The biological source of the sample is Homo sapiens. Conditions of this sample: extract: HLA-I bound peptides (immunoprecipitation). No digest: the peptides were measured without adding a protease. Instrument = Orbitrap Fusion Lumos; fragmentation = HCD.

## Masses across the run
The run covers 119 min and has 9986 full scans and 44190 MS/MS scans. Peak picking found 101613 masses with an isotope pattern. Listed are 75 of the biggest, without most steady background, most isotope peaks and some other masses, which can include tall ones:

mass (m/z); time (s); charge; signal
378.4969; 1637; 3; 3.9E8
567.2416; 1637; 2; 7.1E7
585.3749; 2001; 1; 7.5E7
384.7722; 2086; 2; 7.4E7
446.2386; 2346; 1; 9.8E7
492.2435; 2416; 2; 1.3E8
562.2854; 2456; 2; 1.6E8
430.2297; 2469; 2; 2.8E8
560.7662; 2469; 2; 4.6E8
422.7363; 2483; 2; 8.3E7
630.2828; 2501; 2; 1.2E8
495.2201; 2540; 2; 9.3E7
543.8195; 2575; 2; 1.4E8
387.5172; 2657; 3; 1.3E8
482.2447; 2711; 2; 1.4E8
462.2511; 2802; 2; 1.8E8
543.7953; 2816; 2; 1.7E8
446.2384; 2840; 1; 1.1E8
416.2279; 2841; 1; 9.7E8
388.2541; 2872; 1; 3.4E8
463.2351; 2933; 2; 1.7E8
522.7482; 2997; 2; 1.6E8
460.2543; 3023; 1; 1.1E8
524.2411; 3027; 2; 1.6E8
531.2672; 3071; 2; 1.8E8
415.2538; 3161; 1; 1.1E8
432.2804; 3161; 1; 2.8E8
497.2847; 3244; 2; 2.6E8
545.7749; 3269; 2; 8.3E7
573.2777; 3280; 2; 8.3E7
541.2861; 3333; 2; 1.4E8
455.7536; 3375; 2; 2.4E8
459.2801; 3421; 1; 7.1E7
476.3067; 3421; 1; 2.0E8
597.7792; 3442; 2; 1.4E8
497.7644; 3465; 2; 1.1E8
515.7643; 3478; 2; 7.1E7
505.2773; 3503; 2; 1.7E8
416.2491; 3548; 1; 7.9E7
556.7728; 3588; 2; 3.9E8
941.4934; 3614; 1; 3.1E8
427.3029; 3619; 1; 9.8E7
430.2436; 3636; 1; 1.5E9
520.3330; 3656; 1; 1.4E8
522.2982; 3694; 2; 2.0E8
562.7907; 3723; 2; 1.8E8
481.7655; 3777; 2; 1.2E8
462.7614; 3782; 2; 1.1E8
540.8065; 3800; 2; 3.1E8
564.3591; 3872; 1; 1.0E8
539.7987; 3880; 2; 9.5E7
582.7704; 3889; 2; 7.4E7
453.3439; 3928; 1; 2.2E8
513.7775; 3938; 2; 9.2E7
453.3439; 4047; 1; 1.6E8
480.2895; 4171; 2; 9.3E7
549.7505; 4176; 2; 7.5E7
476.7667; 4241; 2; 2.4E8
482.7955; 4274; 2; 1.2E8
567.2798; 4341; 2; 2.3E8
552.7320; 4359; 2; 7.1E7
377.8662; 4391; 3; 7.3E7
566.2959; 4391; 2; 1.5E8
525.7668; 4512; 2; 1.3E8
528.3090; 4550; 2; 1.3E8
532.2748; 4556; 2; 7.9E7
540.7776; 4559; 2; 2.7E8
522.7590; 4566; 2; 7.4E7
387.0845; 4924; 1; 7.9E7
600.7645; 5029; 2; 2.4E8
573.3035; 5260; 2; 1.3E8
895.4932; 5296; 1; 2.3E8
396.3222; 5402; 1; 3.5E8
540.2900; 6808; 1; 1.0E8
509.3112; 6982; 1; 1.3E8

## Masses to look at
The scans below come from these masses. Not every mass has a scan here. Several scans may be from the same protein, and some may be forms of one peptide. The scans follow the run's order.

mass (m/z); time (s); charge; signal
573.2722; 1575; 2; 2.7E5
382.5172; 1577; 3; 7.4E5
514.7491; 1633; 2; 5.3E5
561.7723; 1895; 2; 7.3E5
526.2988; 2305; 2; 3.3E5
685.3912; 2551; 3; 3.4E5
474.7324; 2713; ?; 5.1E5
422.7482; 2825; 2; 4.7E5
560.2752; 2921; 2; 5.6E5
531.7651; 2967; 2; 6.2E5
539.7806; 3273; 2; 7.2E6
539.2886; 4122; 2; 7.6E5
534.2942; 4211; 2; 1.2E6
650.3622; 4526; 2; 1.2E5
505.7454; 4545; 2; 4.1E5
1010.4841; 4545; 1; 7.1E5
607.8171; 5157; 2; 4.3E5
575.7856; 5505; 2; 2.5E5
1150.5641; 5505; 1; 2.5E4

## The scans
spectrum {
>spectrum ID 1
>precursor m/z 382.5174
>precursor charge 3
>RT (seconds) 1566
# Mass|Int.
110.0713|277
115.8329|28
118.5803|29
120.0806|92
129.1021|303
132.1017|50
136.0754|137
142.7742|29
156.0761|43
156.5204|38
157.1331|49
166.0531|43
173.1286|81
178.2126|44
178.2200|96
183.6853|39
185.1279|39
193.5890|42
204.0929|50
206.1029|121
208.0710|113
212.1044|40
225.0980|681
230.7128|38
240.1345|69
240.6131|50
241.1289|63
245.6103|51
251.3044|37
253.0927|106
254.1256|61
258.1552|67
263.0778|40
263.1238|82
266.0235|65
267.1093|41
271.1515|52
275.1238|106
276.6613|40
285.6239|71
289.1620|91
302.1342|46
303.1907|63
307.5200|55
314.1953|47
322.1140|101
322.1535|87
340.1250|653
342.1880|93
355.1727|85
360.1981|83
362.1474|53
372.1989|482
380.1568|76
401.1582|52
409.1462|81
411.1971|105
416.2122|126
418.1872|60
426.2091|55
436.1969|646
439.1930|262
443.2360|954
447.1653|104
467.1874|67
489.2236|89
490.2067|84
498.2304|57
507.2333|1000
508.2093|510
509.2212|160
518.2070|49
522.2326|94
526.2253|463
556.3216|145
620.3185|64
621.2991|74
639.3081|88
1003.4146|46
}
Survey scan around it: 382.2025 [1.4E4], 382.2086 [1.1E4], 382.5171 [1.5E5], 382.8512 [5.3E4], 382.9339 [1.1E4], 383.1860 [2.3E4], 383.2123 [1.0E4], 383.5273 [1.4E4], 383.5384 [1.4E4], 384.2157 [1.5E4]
Matched peaks: 110.0713 is immonium H, 157.1331 is internal LA-CO, 166.0531 is y1, 185.1279 is internal LA, 225.0980 is b2, 245.6103 is y4-NH3 2+, 253.0927 is internal HD, 258.1552 is y2-CH4SO, 271.1515 is internal NR, 302.1342 is internal DVS, 322.1140 is b3-H2O, 322.1535 is y2, 340.1250 is b3, 342.1880 is internal ANR, 372.1989 is y3-CH4SO, 411.1971 is a4, 418.1872 is y3-H2O, 436.1969 is y3, 439.1930 is b4, 443.2360 is y4-CH4SO, 489.2236 is y4-H2O, 490.2067 is y4-NH3, 498.2304 is a5, 507.2333 is y4, 508.2093 is b5-H2O, 526.2253 is b5, 556.3216 is y5-CH4SO, 620.3185 is y5, 621.2991 is b6-H2O, 639.3081 is b6
Candidate peptides:
#1 SHDVSLANRM(ox), probability 99%

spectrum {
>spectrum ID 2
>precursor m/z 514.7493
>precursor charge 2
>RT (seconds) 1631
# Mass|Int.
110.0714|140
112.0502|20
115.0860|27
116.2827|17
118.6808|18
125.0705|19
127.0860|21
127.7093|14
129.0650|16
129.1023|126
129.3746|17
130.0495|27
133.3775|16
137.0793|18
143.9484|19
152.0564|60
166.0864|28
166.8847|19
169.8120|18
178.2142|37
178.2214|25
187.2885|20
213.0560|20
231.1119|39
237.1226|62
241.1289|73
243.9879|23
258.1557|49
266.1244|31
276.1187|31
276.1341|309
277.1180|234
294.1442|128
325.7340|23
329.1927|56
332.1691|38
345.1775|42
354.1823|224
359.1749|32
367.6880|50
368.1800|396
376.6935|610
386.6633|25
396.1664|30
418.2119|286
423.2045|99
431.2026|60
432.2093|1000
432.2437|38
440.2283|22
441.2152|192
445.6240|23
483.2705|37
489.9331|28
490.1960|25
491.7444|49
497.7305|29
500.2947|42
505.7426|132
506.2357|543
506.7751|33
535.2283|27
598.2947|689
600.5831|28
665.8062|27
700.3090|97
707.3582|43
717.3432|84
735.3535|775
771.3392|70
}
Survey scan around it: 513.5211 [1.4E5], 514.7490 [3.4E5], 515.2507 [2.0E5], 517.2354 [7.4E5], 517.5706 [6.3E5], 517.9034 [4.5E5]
Matched peaks: 110.0714 is immonium H, 166.0864 is y1, 241.1289 is b2-NH3, 258.1557 is b2, 266.1244 is internal HQ, 276.1341 is y2-H2O, 277.1180 is y2-NH3, 294.1442 is y2, 329.1927 is b3, 359.1749 is b7-H2O 2+, 368.1800 is b7 2+, 423.2045 is b8-H2O 2+, 431.2026 is y3, 432.2093 is b8 2+, 483.2705 is b5, 505.7426 is parent-H2O 2+, 506.2357 is parent-NH3 2+, 535.2283 is internal PGDHQ, 598.2947 is b6, 700.3090 is y6, 707.3582 is a7, 717.3432 is b7-H2O, 735.3535 is b7, 771.3392 is y7
Candidate peptides:
#1 TRAPGDHQF, probability 99%

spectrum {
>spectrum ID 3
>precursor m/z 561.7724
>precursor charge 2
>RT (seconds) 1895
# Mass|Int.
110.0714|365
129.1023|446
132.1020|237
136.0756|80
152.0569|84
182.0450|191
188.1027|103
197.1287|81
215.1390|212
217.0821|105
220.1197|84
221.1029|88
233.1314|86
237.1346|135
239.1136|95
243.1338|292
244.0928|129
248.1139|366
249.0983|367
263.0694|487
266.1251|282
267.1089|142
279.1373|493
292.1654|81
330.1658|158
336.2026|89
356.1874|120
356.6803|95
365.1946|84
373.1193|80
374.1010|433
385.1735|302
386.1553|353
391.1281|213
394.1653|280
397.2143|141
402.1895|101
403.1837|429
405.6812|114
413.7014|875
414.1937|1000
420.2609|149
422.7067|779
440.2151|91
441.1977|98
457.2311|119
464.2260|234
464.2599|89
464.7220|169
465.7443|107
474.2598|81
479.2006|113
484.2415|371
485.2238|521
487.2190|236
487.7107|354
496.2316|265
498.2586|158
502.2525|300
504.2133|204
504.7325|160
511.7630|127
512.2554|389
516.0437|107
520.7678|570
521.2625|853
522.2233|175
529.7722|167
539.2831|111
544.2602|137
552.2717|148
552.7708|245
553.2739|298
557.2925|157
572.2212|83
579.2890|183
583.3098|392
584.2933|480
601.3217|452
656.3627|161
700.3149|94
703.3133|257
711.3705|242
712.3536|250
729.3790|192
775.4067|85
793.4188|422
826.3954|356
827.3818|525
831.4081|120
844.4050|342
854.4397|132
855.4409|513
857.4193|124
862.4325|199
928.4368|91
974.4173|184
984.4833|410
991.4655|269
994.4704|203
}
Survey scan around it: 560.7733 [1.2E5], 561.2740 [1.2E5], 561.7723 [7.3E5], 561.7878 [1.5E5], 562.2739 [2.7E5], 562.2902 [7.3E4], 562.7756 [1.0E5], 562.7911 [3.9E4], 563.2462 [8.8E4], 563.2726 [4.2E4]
Matched peaks: 110.0714 is immonium H, 132.1020 is y1, 215.1390 is y2-CH4SO, 237.1346 is internal HV, 244.0928 is internal QD, 248.1139 is b2-H2O, 249.0983 is b2-NH3, 263.0694 is internal DM(ox), 266.1251 is b2, 279.1373 is y2, 330.1658 is y3-CH4SO, 336.2026 is internal HVV, 356.1874 is b6-H2O 2+, 356.6803 is b6-NH3 2+, 365.1946 is b6 2+, 385.1735 is b3-H2O, 386.1553 is b3-NH3, 391.1281 is internal QDM(ox), 394.1653 is y3, 403.1837 is b3, 413.7014 is b7-H2O 2+, 414.1937 is b7-NH3 2+, 422.7067 is b7 2+, 464.2599 is internal HVVQ, 474.2598 is a4, 484.2415 is b4-H2O, 485.2238 is b4-NH3, 487.2190 is b8-H2O 2+, 487.7107 is b8-NH3 2+, 502.2525 is b4, 504.2133 is y4-H2O, 522.2233 is y4, 529.7722 is parent-CH4SO 2+, 552.7708 is parent-H2O 2+, 553.2739 is parent-H2O 2+ iso1, 557.2925 is y5-CH4SO, 583.3098 is b5-H2O, 584.2933 is b5-NH3, 601.3217 is b5, 656.3627 is y6-CH4SO, 711.3705 is b6-H2O, 712.3536 is b6-NH3, 729.3790 is b6, 793.4188 is y7-CH4SO, 826.3954 is b7-H2O, 827.3818 is b7-NH3, 844.4050 is b7, 857.4193 is y7, 974.4173 is b8-NH3, 994.4704 is y8
Candidate peptides:
#1 QHHVVQDM(ox)L, probability 99%

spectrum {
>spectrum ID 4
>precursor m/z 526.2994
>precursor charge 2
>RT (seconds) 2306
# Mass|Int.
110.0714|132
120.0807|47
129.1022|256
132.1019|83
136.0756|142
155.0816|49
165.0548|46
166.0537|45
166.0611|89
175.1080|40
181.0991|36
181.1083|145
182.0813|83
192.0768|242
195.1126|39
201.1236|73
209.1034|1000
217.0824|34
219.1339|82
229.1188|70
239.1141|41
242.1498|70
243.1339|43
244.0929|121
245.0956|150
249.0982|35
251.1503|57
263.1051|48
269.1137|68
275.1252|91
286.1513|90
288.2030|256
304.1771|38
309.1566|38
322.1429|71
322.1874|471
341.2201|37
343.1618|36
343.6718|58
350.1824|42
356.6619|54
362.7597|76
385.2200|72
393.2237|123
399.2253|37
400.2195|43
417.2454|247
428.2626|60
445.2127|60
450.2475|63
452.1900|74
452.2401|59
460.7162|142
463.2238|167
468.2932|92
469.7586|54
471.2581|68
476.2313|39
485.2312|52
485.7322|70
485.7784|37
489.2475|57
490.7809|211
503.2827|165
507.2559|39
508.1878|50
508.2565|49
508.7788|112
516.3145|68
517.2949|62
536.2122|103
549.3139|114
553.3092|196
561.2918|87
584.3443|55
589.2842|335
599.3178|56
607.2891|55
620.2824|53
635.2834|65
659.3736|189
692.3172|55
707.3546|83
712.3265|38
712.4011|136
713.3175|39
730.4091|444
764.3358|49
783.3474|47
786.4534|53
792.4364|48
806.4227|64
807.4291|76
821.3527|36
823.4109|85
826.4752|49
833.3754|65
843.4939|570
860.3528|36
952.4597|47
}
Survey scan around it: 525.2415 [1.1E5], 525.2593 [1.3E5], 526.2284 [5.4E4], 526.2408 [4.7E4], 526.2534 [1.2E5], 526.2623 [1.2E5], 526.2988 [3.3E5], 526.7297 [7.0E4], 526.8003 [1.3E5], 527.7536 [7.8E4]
Matched peaks: 110.0714 is immonium H, 132.1019 is y1, 181.1083 is a2, 209.1034 is b2, 242.1498 is y2-H2O, 243.1339 is y2-NH3, 244.0929 is internal DQ, 251.1503 is internal HL, 304.1771 is b3-H2O, 322.1874 is b3, 341.2201 is internal LAGV, 393.2237 is b4, 400.2195 is internal GVKD, 450.2475 is b5, 452.2401 is b9-NH3 2+, 471.2581 is internal VKDQ, 490.7809 is y9 2+, 503.2827 is y4, 517.2949 is parent-H2O 2+, 549.3139 is b6, 584.3443 is y5-H2O, 659.3736 is y6, 712.4011 is y7-H2O, 730.4091 is y7, 792.4364 is b8, 826.4752 is y8-NH3, 843.4939 is y8
Candidate peptides:
#1 AHLAGVKDQL, probability 99%

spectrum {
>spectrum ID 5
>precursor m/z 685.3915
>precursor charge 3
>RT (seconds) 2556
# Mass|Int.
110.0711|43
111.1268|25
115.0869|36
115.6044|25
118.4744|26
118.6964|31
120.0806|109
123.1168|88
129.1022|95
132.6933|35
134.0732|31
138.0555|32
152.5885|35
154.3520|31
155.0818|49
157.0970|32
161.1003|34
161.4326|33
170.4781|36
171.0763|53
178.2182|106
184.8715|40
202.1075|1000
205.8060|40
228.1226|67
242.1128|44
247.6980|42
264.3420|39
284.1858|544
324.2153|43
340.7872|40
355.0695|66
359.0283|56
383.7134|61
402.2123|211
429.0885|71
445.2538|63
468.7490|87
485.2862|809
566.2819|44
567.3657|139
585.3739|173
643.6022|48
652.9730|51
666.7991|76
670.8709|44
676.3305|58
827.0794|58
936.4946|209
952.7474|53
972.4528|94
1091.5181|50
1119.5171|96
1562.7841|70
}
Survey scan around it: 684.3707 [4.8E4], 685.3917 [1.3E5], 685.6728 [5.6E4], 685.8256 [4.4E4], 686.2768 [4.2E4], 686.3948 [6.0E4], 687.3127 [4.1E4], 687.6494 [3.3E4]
Matched peaks: nothing assigned
Candidate peptides: unidentified

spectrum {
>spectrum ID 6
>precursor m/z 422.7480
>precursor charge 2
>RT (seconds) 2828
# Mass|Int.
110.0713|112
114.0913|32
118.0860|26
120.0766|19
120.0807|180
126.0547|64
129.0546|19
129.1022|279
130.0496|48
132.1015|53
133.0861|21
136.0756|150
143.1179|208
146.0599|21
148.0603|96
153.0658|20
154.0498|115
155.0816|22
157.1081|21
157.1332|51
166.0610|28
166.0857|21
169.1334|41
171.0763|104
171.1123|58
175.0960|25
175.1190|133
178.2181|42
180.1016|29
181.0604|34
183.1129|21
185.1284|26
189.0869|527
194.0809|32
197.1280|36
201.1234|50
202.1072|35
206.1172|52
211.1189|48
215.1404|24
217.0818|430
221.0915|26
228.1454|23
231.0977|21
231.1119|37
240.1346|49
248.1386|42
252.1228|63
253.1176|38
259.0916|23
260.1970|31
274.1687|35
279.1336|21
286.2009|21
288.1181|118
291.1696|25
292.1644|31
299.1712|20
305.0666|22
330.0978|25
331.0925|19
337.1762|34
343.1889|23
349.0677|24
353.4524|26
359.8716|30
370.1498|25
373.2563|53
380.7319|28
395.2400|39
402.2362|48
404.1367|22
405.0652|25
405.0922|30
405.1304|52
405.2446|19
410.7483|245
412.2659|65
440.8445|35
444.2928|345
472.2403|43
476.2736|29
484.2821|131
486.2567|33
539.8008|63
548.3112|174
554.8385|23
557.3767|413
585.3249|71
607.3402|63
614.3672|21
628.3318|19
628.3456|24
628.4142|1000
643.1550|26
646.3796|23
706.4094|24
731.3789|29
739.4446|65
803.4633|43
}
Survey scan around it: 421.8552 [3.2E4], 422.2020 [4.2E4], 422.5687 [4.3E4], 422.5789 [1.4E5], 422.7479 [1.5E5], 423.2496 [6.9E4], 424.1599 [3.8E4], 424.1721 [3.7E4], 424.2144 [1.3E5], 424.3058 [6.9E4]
Matched peaks: 118.0860 is y1, 157.1332 is internal AL-CO, 185.1284 is internal AL, 189.0869 is a2, 217.0818 is b2, 228.1454 is internal AR, 288.1181 is b3, 373.2563 is y3, 412.2659 is internal ALAR, 444.2928 is y4, 472.2403 is b5, 557.3767 is y5, 628.3456 is b6, 628.4142 is y6, 739.4446 is y7-H2O
Candidate peptides:
#1 SEALARVV, probability 99%

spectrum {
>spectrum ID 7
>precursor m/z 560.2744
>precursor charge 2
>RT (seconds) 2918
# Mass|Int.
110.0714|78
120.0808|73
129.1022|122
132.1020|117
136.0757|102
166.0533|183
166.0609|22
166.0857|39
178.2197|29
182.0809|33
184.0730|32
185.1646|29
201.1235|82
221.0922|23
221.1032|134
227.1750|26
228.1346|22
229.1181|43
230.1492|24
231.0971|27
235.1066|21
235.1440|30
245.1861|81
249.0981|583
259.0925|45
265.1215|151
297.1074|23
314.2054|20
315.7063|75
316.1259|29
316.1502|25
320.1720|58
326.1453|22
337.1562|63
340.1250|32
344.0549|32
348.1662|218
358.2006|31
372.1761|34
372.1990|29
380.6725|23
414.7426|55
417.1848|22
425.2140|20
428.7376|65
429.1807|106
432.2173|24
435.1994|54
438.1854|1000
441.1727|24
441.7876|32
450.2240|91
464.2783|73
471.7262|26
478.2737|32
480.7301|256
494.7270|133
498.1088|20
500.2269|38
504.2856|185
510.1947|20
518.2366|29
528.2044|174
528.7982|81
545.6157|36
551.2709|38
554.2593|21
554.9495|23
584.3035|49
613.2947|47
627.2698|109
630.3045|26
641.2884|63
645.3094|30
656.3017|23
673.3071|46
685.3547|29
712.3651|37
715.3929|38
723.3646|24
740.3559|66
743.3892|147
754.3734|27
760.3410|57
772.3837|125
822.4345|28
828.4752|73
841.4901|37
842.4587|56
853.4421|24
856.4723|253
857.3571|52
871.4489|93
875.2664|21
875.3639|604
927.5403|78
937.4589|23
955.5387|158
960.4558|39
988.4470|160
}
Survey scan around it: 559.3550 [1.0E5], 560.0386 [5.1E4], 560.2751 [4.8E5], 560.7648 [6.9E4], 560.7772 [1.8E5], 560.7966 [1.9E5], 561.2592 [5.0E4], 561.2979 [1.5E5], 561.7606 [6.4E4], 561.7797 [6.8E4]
Matched peaks: 110.0714 is immonium H, 132.1020 is y1, 201.1235 is internal DI-CO, 221.1032 is a2, 227.1750 is y2-H2O, 229.1181 is internal DI, 245.1861 is y2, 249.0981 is b2, 316.1502 is internal SDI, 320.1720 is a3, 326.1453 is internal STH, 337.1562 is b6 2+, 340.1250 is internal HSD, 348.1662 is b3, 380.6725 is b7 2+, 417.1848 is b4-H2O, 425.2140 is internal HVST, 429.1807 is b8-H2O 2+, 435.1994 is b4, 438.1854 is b8 2+, 441.1727 is internal THSD, 494.7270 is b9 2+, 518.2366 is b5-H2O, 551.2709 is parent-H2O 2+, 584.3035 is y5, 645.3094 is a6, 673.3071 is b6, 685.3547 is y6, 754.3734 is y7-H2O, 760.3410 is b7, 772.3837 is y7, 853.4421 is y8-H2O, 857.3571 is b8-H2O, 871.4489 is y8, 875.3639 is b8, 960.4558 is a9, 988.4470 is b9
Candidate peptides:
#1 (pyro)-QHVSTHSDIL, probability 99%

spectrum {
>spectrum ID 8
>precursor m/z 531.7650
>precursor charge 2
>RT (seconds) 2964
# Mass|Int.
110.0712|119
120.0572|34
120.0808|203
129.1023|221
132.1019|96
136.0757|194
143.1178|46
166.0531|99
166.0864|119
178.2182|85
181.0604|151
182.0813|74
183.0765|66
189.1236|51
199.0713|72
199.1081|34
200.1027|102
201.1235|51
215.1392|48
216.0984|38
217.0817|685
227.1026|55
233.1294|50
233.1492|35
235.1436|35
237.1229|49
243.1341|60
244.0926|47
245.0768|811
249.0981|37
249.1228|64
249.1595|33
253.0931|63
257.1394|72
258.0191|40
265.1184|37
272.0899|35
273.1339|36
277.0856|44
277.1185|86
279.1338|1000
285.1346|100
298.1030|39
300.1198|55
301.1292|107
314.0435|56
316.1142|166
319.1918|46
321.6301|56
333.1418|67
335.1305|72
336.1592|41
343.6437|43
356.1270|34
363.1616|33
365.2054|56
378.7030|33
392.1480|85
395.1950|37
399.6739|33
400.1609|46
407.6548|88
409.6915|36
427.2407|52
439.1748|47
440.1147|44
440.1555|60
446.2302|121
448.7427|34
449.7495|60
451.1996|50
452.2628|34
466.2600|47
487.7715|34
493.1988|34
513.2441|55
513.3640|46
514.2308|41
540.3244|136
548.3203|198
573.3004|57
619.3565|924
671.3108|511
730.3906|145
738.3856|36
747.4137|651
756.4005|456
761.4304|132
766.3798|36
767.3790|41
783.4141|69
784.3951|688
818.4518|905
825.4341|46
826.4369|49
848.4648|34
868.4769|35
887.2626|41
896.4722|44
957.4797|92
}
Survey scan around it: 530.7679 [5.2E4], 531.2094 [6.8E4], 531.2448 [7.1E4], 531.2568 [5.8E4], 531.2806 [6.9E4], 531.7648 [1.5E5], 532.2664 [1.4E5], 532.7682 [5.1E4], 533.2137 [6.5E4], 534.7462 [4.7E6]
Matched peaks: 136.0757 is immonium Y, 182.0813 is y1, 200.1027 is internal AQ, 217.0817 is a2, 245.0768 is b2, 279.1338 is y2, 298.1030 is b3-H2O, 316.1142 is b3, 336.1592 is b6 2+, 427.2407 is internal AQAR, 548.3203 is y4, 619.3565 is y5, 671.3108 is b6, 730.3906 is y6-NH3, 747.4137 is y6, 756.4005 is a7, 766.3798 is b7-H2O, 784.3951 is b7, 818.4518 is y7
Candidate peptides:
#1 DEAQARIPY, probability 99%

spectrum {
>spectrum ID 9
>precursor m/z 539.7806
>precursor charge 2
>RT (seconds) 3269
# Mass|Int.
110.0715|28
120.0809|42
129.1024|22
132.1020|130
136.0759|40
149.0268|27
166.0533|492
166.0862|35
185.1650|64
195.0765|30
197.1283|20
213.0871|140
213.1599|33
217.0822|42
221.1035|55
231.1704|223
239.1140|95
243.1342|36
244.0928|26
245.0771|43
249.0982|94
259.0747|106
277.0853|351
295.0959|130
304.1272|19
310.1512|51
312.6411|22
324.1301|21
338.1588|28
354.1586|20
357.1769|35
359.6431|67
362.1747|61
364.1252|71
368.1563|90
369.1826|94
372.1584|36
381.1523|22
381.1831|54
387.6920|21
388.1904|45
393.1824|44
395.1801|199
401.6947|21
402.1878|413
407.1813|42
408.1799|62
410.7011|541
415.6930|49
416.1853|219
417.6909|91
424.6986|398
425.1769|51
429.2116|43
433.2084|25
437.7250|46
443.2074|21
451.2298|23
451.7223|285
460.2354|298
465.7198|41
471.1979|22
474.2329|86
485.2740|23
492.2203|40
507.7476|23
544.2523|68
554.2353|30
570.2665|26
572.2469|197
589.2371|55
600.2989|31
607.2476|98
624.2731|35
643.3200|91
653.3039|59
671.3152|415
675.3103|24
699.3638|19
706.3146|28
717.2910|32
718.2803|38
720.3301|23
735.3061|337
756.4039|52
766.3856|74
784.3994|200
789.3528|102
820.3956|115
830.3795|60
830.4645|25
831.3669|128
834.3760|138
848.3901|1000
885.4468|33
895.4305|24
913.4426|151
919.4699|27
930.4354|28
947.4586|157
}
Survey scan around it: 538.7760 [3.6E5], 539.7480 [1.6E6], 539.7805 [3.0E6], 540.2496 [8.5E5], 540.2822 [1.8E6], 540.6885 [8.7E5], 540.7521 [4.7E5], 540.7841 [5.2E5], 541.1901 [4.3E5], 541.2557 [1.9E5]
Matched peaks: 110.0715 is immonium H, 132.1020 is y1, 213.1599 is y2-H2O, 221.1035 is a2, 231.1704 is y2, 249.0982 is b2, 304.1272 is b5 2+, 357.1769 is internal DQL, 359.6431 is b6-NH3 2+, 364.1252 is b3, 368.1563 is b6 2+, 415.6930 is b7-H2O 2+, 416.1853 is b7-NH3 2+, 424.6986 is b7 2+, 465.7198 is b8-NH3 2+, 474.2329 is b8 2+, 485.2740 is internal KDQL, 492.2203 is b4, 589.2371 is b5-H2O, 607.2476 is b5, 717.2910 is b6-H2O, 718.2803 is b6-NH3, 735.3061 is b6, 820.3956 is a7, 830.3795 is b7-H2O, 830.4645 is y7, 831.3669 is b7-NH3, 848.3901 is b7, 919.4699 is a8, 930.4354 is b8-NH3, 947.4586 is b8
Candidate peptides:
#1 (pyro)-QHDKDQLVL, probability 99%
Probable second peptide in the scan: THADFVLEM(ox)/2 at m/z 539.75, with 166.0533 is y1, 239.1140 is b2, 295.0959 is y2, 310.1512 is b3, 408.1799 is y3, 425.1769 is b4, 572.2469 is b5, 671.3152 is b6, 784.3994 is b7, 913.4426 is b8

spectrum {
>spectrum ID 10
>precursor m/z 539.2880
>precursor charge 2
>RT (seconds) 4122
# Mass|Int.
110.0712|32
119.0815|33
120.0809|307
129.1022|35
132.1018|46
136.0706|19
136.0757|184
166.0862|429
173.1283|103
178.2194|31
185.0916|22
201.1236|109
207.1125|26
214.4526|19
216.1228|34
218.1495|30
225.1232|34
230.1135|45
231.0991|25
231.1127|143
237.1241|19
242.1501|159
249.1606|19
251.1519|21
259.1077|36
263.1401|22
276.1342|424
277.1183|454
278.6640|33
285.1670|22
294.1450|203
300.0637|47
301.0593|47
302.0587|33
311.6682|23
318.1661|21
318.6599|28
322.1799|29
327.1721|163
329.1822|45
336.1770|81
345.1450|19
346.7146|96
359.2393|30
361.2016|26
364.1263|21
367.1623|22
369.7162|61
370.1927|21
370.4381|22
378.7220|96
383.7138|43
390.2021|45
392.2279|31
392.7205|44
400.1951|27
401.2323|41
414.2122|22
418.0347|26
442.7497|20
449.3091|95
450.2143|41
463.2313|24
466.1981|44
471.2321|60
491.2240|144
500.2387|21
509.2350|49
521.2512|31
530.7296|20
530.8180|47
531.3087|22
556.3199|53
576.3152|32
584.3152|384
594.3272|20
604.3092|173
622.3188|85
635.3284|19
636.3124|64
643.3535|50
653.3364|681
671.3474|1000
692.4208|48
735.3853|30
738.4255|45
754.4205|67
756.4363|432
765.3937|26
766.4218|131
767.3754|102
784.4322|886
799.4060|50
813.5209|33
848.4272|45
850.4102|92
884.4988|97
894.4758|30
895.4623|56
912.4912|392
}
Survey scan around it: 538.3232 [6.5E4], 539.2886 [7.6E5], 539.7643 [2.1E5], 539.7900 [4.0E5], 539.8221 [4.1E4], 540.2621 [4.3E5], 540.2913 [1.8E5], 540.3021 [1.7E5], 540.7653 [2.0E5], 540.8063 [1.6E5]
Matched peaks: 120.0809 is immonium F, 166.0862 is y1, 173.1283 is internal LS-CO, 201.1236 is internal LS, 242.1501 is internal LQ, 276.1342 is y2-H2O, 277.1183 is y2-NH3, 285.1670 is b2, 294.1450 is y2, 327.1721 is b6-H2O 2+, 329.1822 is internal SLQ, 336.1770 is b6 2+, 383.7138 is b7-H2O 2+, 390.2021 is y3-NH3, 392.7205 is b7 2+, 400.1951 is b3, 471.2321 is b4, 556.3199 is a5, 584.3152 is b5, 643.3535 is a6, 653.3364 is b6-H2O, 671.3474 is b6, 756.4363 is a7, 766.4218 is b7-H2O, 784.4322 is b7, 884.4988 is a8, 894.4758 is b8-H2O, 895.4623 is b8-NH3, 912.4912 is b8
Candidate peptides:
#1 QRDALSLQF, probability 99%

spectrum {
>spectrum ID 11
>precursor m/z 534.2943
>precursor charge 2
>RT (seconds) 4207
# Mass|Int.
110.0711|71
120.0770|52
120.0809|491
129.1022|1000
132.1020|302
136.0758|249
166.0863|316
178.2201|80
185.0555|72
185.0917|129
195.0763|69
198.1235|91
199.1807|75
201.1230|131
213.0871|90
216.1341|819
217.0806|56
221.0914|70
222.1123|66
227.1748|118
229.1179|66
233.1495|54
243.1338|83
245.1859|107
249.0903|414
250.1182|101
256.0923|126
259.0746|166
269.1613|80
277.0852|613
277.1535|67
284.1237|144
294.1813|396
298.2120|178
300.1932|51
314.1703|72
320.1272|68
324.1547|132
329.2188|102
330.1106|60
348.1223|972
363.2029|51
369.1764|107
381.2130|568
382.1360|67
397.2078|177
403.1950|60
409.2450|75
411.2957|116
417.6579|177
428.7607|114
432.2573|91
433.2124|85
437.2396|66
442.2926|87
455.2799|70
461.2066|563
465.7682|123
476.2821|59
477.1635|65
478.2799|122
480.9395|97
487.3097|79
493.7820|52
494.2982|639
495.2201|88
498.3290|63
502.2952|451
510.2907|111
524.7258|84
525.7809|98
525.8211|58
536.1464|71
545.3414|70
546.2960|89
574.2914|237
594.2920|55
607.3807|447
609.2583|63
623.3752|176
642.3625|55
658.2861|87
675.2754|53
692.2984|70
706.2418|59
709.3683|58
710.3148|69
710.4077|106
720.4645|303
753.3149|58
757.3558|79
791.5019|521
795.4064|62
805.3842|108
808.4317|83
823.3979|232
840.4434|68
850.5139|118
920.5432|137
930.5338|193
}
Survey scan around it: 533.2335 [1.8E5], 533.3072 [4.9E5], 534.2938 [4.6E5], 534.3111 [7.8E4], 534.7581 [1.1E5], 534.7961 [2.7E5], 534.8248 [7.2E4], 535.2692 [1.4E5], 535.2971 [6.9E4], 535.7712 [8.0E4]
Matched peaks: 120.0809 is immonium F, 166.0863 is y1, 198.1235 is internal SK-H2O, 199.1807 is internal LI-CO, 201.1230 is internal IS, 213.0871 is b2-CH4SO, 216.1341 is internal SK, 227.1748 is internal LI, 249.0903 is a2, 259.0746 is b2-H2O, 277.0852 is b2, 277.1535 is y2-NH3, 284.1237 is b3-CH4SO, 294.1813 is y2, 298.2120 is internal ALI, 314.1703 is internal EAL, 320.1272 is a3, 329.2188 is internal ISK, 330.1106 is b3-H2O, 348.1223 is b3, 363.2029 is y3-H2O, 381.2130 is y3, 397.2078 is b4-CH4SO, 411.2957 is internal ALII, 433.2124 is a4, 461.2066 is b4, 476.2821 is y4-H2O, 494.2982 is y4, 502.2952 is parent-CH4SO 2+, 510.2907 is b5-CH4SO, 525.7809 is parent-NH3 2+, 546.2960 is a5, 574.2914 is b5, 607.3807 is y5, 623.3752 is b6-CH4SO, 710.4077 is b7-CH4SO, 720.4645 is y6, 791.5019 is y7, 920.5432 is y8
Candidate peptides:
#1 M(ox)EALIISKF, probability 99%

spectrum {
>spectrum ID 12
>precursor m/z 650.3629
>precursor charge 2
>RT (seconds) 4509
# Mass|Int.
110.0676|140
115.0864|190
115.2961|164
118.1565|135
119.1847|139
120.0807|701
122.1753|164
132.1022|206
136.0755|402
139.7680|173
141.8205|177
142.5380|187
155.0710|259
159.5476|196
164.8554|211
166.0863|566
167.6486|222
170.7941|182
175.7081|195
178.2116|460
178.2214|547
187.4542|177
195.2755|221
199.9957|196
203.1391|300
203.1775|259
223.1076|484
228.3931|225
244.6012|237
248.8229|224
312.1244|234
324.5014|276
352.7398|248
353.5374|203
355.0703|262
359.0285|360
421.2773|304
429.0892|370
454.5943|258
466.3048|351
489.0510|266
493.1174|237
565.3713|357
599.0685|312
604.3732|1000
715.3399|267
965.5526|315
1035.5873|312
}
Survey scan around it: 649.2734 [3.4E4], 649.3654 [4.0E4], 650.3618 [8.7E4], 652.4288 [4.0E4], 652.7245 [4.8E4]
Matched peaks: nothing assigned
Candidate peptides: no peptide assigned

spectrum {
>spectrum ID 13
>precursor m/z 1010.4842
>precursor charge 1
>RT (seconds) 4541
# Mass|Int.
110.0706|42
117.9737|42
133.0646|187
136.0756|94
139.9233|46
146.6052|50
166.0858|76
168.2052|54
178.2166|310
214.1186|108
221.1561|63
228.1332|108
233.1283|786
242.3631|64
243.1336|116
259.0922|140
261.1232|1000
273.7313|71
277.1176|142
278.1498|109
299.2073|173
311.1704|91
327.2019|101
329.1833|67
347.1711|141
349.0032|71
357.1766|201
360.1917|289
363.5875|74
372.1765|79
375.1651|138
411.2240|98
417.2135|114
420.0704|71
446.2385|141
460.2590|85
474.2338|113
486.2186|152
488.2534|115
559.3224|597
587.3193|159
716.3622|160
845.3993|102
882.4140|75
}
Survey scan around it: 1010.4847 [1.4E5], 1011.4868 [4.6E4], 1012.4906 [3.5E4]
Matched peaks: 136.0756 is immonium Y, 166.0858 is y1, 214.1186 is internal VGG, 228.1332 is internal GGL, 233.1283 is a2, 243.1336 is internal LE, 259.0922 is internal EE, 261.1232 is b2, 277.1176 is y2-H2O, 327.2019 is internal VGGL, 357.1766 is internal GGLE, 360.1917 is b3, 372.1765 is internal LEE, 417.2135 is b4, 446.2385 is a5, 474.2338 is b5, 559.3224 is a6, 587.3193 is b6, 716.3622 is b7, 845.3993 is b8
Candidate peptides:
#1 PYVGGLEEF, probability 99%

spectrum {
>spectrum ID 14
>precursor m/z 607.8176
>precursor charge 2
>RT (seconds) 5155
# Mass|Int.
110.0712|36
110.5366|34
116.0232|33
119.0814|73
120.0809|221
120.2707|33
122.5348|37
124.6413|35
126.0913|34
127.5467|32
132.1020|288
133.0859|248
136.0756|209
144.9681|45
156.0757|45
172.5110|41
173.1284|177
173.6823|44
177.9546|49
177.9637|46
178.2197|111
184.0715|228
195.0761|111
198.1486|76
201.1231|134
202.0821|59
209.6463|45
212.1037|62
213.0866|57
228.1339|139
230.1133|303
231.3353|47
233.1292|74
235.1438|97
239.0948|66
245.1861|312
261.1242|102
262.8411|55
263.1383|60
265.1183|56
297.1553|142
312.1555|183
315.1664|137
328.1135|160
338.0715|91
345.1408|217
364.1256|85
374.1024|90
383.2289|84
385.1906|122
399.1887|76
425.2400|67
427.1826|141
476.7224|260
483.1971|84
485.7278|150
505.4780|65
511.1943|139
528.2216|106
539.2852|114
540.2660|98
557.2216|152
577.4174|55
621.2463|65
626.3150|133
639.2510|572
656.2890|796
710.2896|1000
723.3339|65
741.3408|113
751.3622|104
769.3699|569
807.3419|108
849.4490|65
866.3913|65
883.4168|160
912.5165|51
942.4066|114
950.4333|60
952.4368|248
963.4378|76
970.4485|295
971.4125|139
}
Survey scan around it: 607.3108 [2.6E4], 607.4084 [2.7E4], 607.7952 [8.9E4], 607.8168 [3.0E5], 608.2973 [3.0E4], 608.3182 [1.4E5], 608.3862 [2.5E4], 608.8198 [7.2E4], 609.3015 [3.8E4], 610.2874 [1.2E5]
Matched peaks: 132.1020 is y1, 212.1037 is b2-H2O, 213.0866 is b2-NH3, 230.1133 is b2, 245.1861 is y2, 297.1553 is internal LNS-H2O, 312.1555 is internal PDV, 315.1664 is internal LNS, 328.1135 is b3-NH3, 345.1408 is b3, 425.2400 is internal PDVL, 427.1826 is internal DPDV, 539.2852 is internal PDVLN, 557.2216 is b5, 626.3150 is internal PDVLNS, 656.2890 is b6, 751.3622 is b7-H2O, 769.3699 is b7, 866.3913 is b8-NH3, 883.4168 is b8, 952.4368 is b9-H2O, 970.4485 is b9
Candidate peptides:
#1 TQDPDVLNSLL, probability 99%

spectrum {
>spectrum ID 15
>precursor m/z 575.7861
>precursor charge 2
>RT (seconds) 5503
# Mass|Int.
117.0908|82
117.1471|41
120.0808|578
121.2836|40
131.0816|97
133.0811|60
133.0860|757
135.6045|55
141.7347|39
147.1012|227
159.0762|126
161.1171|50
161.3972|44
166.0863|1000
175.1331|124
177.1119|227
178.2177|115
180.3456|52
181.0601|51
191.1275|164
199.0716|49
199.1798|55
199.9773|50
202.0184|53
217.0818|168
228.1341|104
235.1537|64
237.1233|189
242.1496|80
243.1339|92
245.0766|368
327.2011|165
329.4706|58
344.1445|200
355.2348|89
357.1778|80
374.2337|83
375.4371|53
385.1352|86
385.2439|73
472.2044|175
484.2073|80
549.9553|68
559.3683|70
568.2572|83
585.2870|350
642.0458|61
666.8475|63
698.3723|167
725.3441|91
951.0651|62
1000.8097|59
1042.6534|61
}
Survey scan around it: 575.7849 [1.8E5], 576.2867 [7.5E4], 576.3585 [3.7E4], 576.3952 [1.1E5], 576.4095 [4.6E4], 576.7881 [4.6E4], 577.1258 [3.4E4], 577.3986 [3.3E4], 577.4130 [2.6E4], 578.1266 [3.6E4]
Matched peaks: 120.0808 is immonium F, 131.0816 is internal SA-CO, 159.0762 is internal SA, 166.0863 is y1, 217.0818 is a2, 228.1341 is internal VQ, 237.1233 is y2, 242.1496 is internal QL, 243.1339 is internal LE, 245.0766 is b2, 344.1445 is b3, 355.2348 is internal QLL, 357.1778 is internal EVQ, 472.2044 is b4, 568.2572 is b5-NH3, 585.2870 is b5, 698.3723 is b6
Candidate peptides:
#1 DEVQLLESAF, probability 99%

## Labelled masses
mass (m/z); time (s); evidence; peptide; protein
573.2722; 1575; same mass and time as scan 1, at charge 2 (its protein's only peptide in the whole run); SHDVSLANRM(ox); ADCY7 (rests on one peptide)
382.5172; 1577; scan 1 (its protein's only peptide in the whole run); SHDVSLANRM(ox); ADCY7 (rests on one peptide)
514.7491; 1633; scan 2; TRAPGDHQF; DENND3
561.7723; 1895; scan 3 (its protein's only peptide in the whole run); QHHVVQDM(ox)L; DHCR24 (rests on one peptide)
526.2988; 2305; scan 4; AHLAGVKDQL; TPR
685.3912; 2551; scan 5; no label; -
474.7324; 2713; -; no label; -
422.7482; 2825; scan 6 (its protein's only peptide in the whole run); SEALARVV; INPP1 (rests on one peptide)
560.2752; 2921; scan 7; (pyro)-QHVSTHSDIL; TEP1
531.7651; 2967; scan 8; DEAQARIPY; PLD3
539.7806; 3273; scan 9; (pyro)-QHDKDQLVL; PPFIA1
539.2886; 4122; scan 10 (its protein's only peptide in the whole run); QRDALSLQF; TMEM131L (rests on one peptide)
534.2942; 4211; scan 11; M(ox)EALIISKF; LTK (or a close relative)
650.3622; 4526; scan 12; no label; -
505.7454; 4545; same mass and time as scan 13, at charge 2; PYVGGLEEF; TEP1
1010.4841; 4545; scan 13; PYVGGLEEF; TEP1
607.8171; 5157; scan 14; TQDPDVLNSLL; LTK
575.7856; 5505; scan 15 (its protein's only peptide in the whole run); DEVQLLESAF; NEURL1B (rests on one peptide)
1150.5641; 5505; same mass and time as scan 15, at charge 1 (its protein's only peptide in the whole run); DEVQLLESAF; NEURL1B (rests on one peptide)

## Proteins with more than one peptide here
- Scans 7 and 13: 2 peptides of Telomerase protein component 1 (TEP1, Q99973). These scans cover residues 36-45 and 1087-1095 of its 2627 residues.
- Scans 11 and 14: 2 peptides of Leukocyte tyrosine kinase receptor (LTK, P29376). These scans cover residues 560-568 and 781-791 of its 864 residues. 1 of the peptides could also come from a close relative.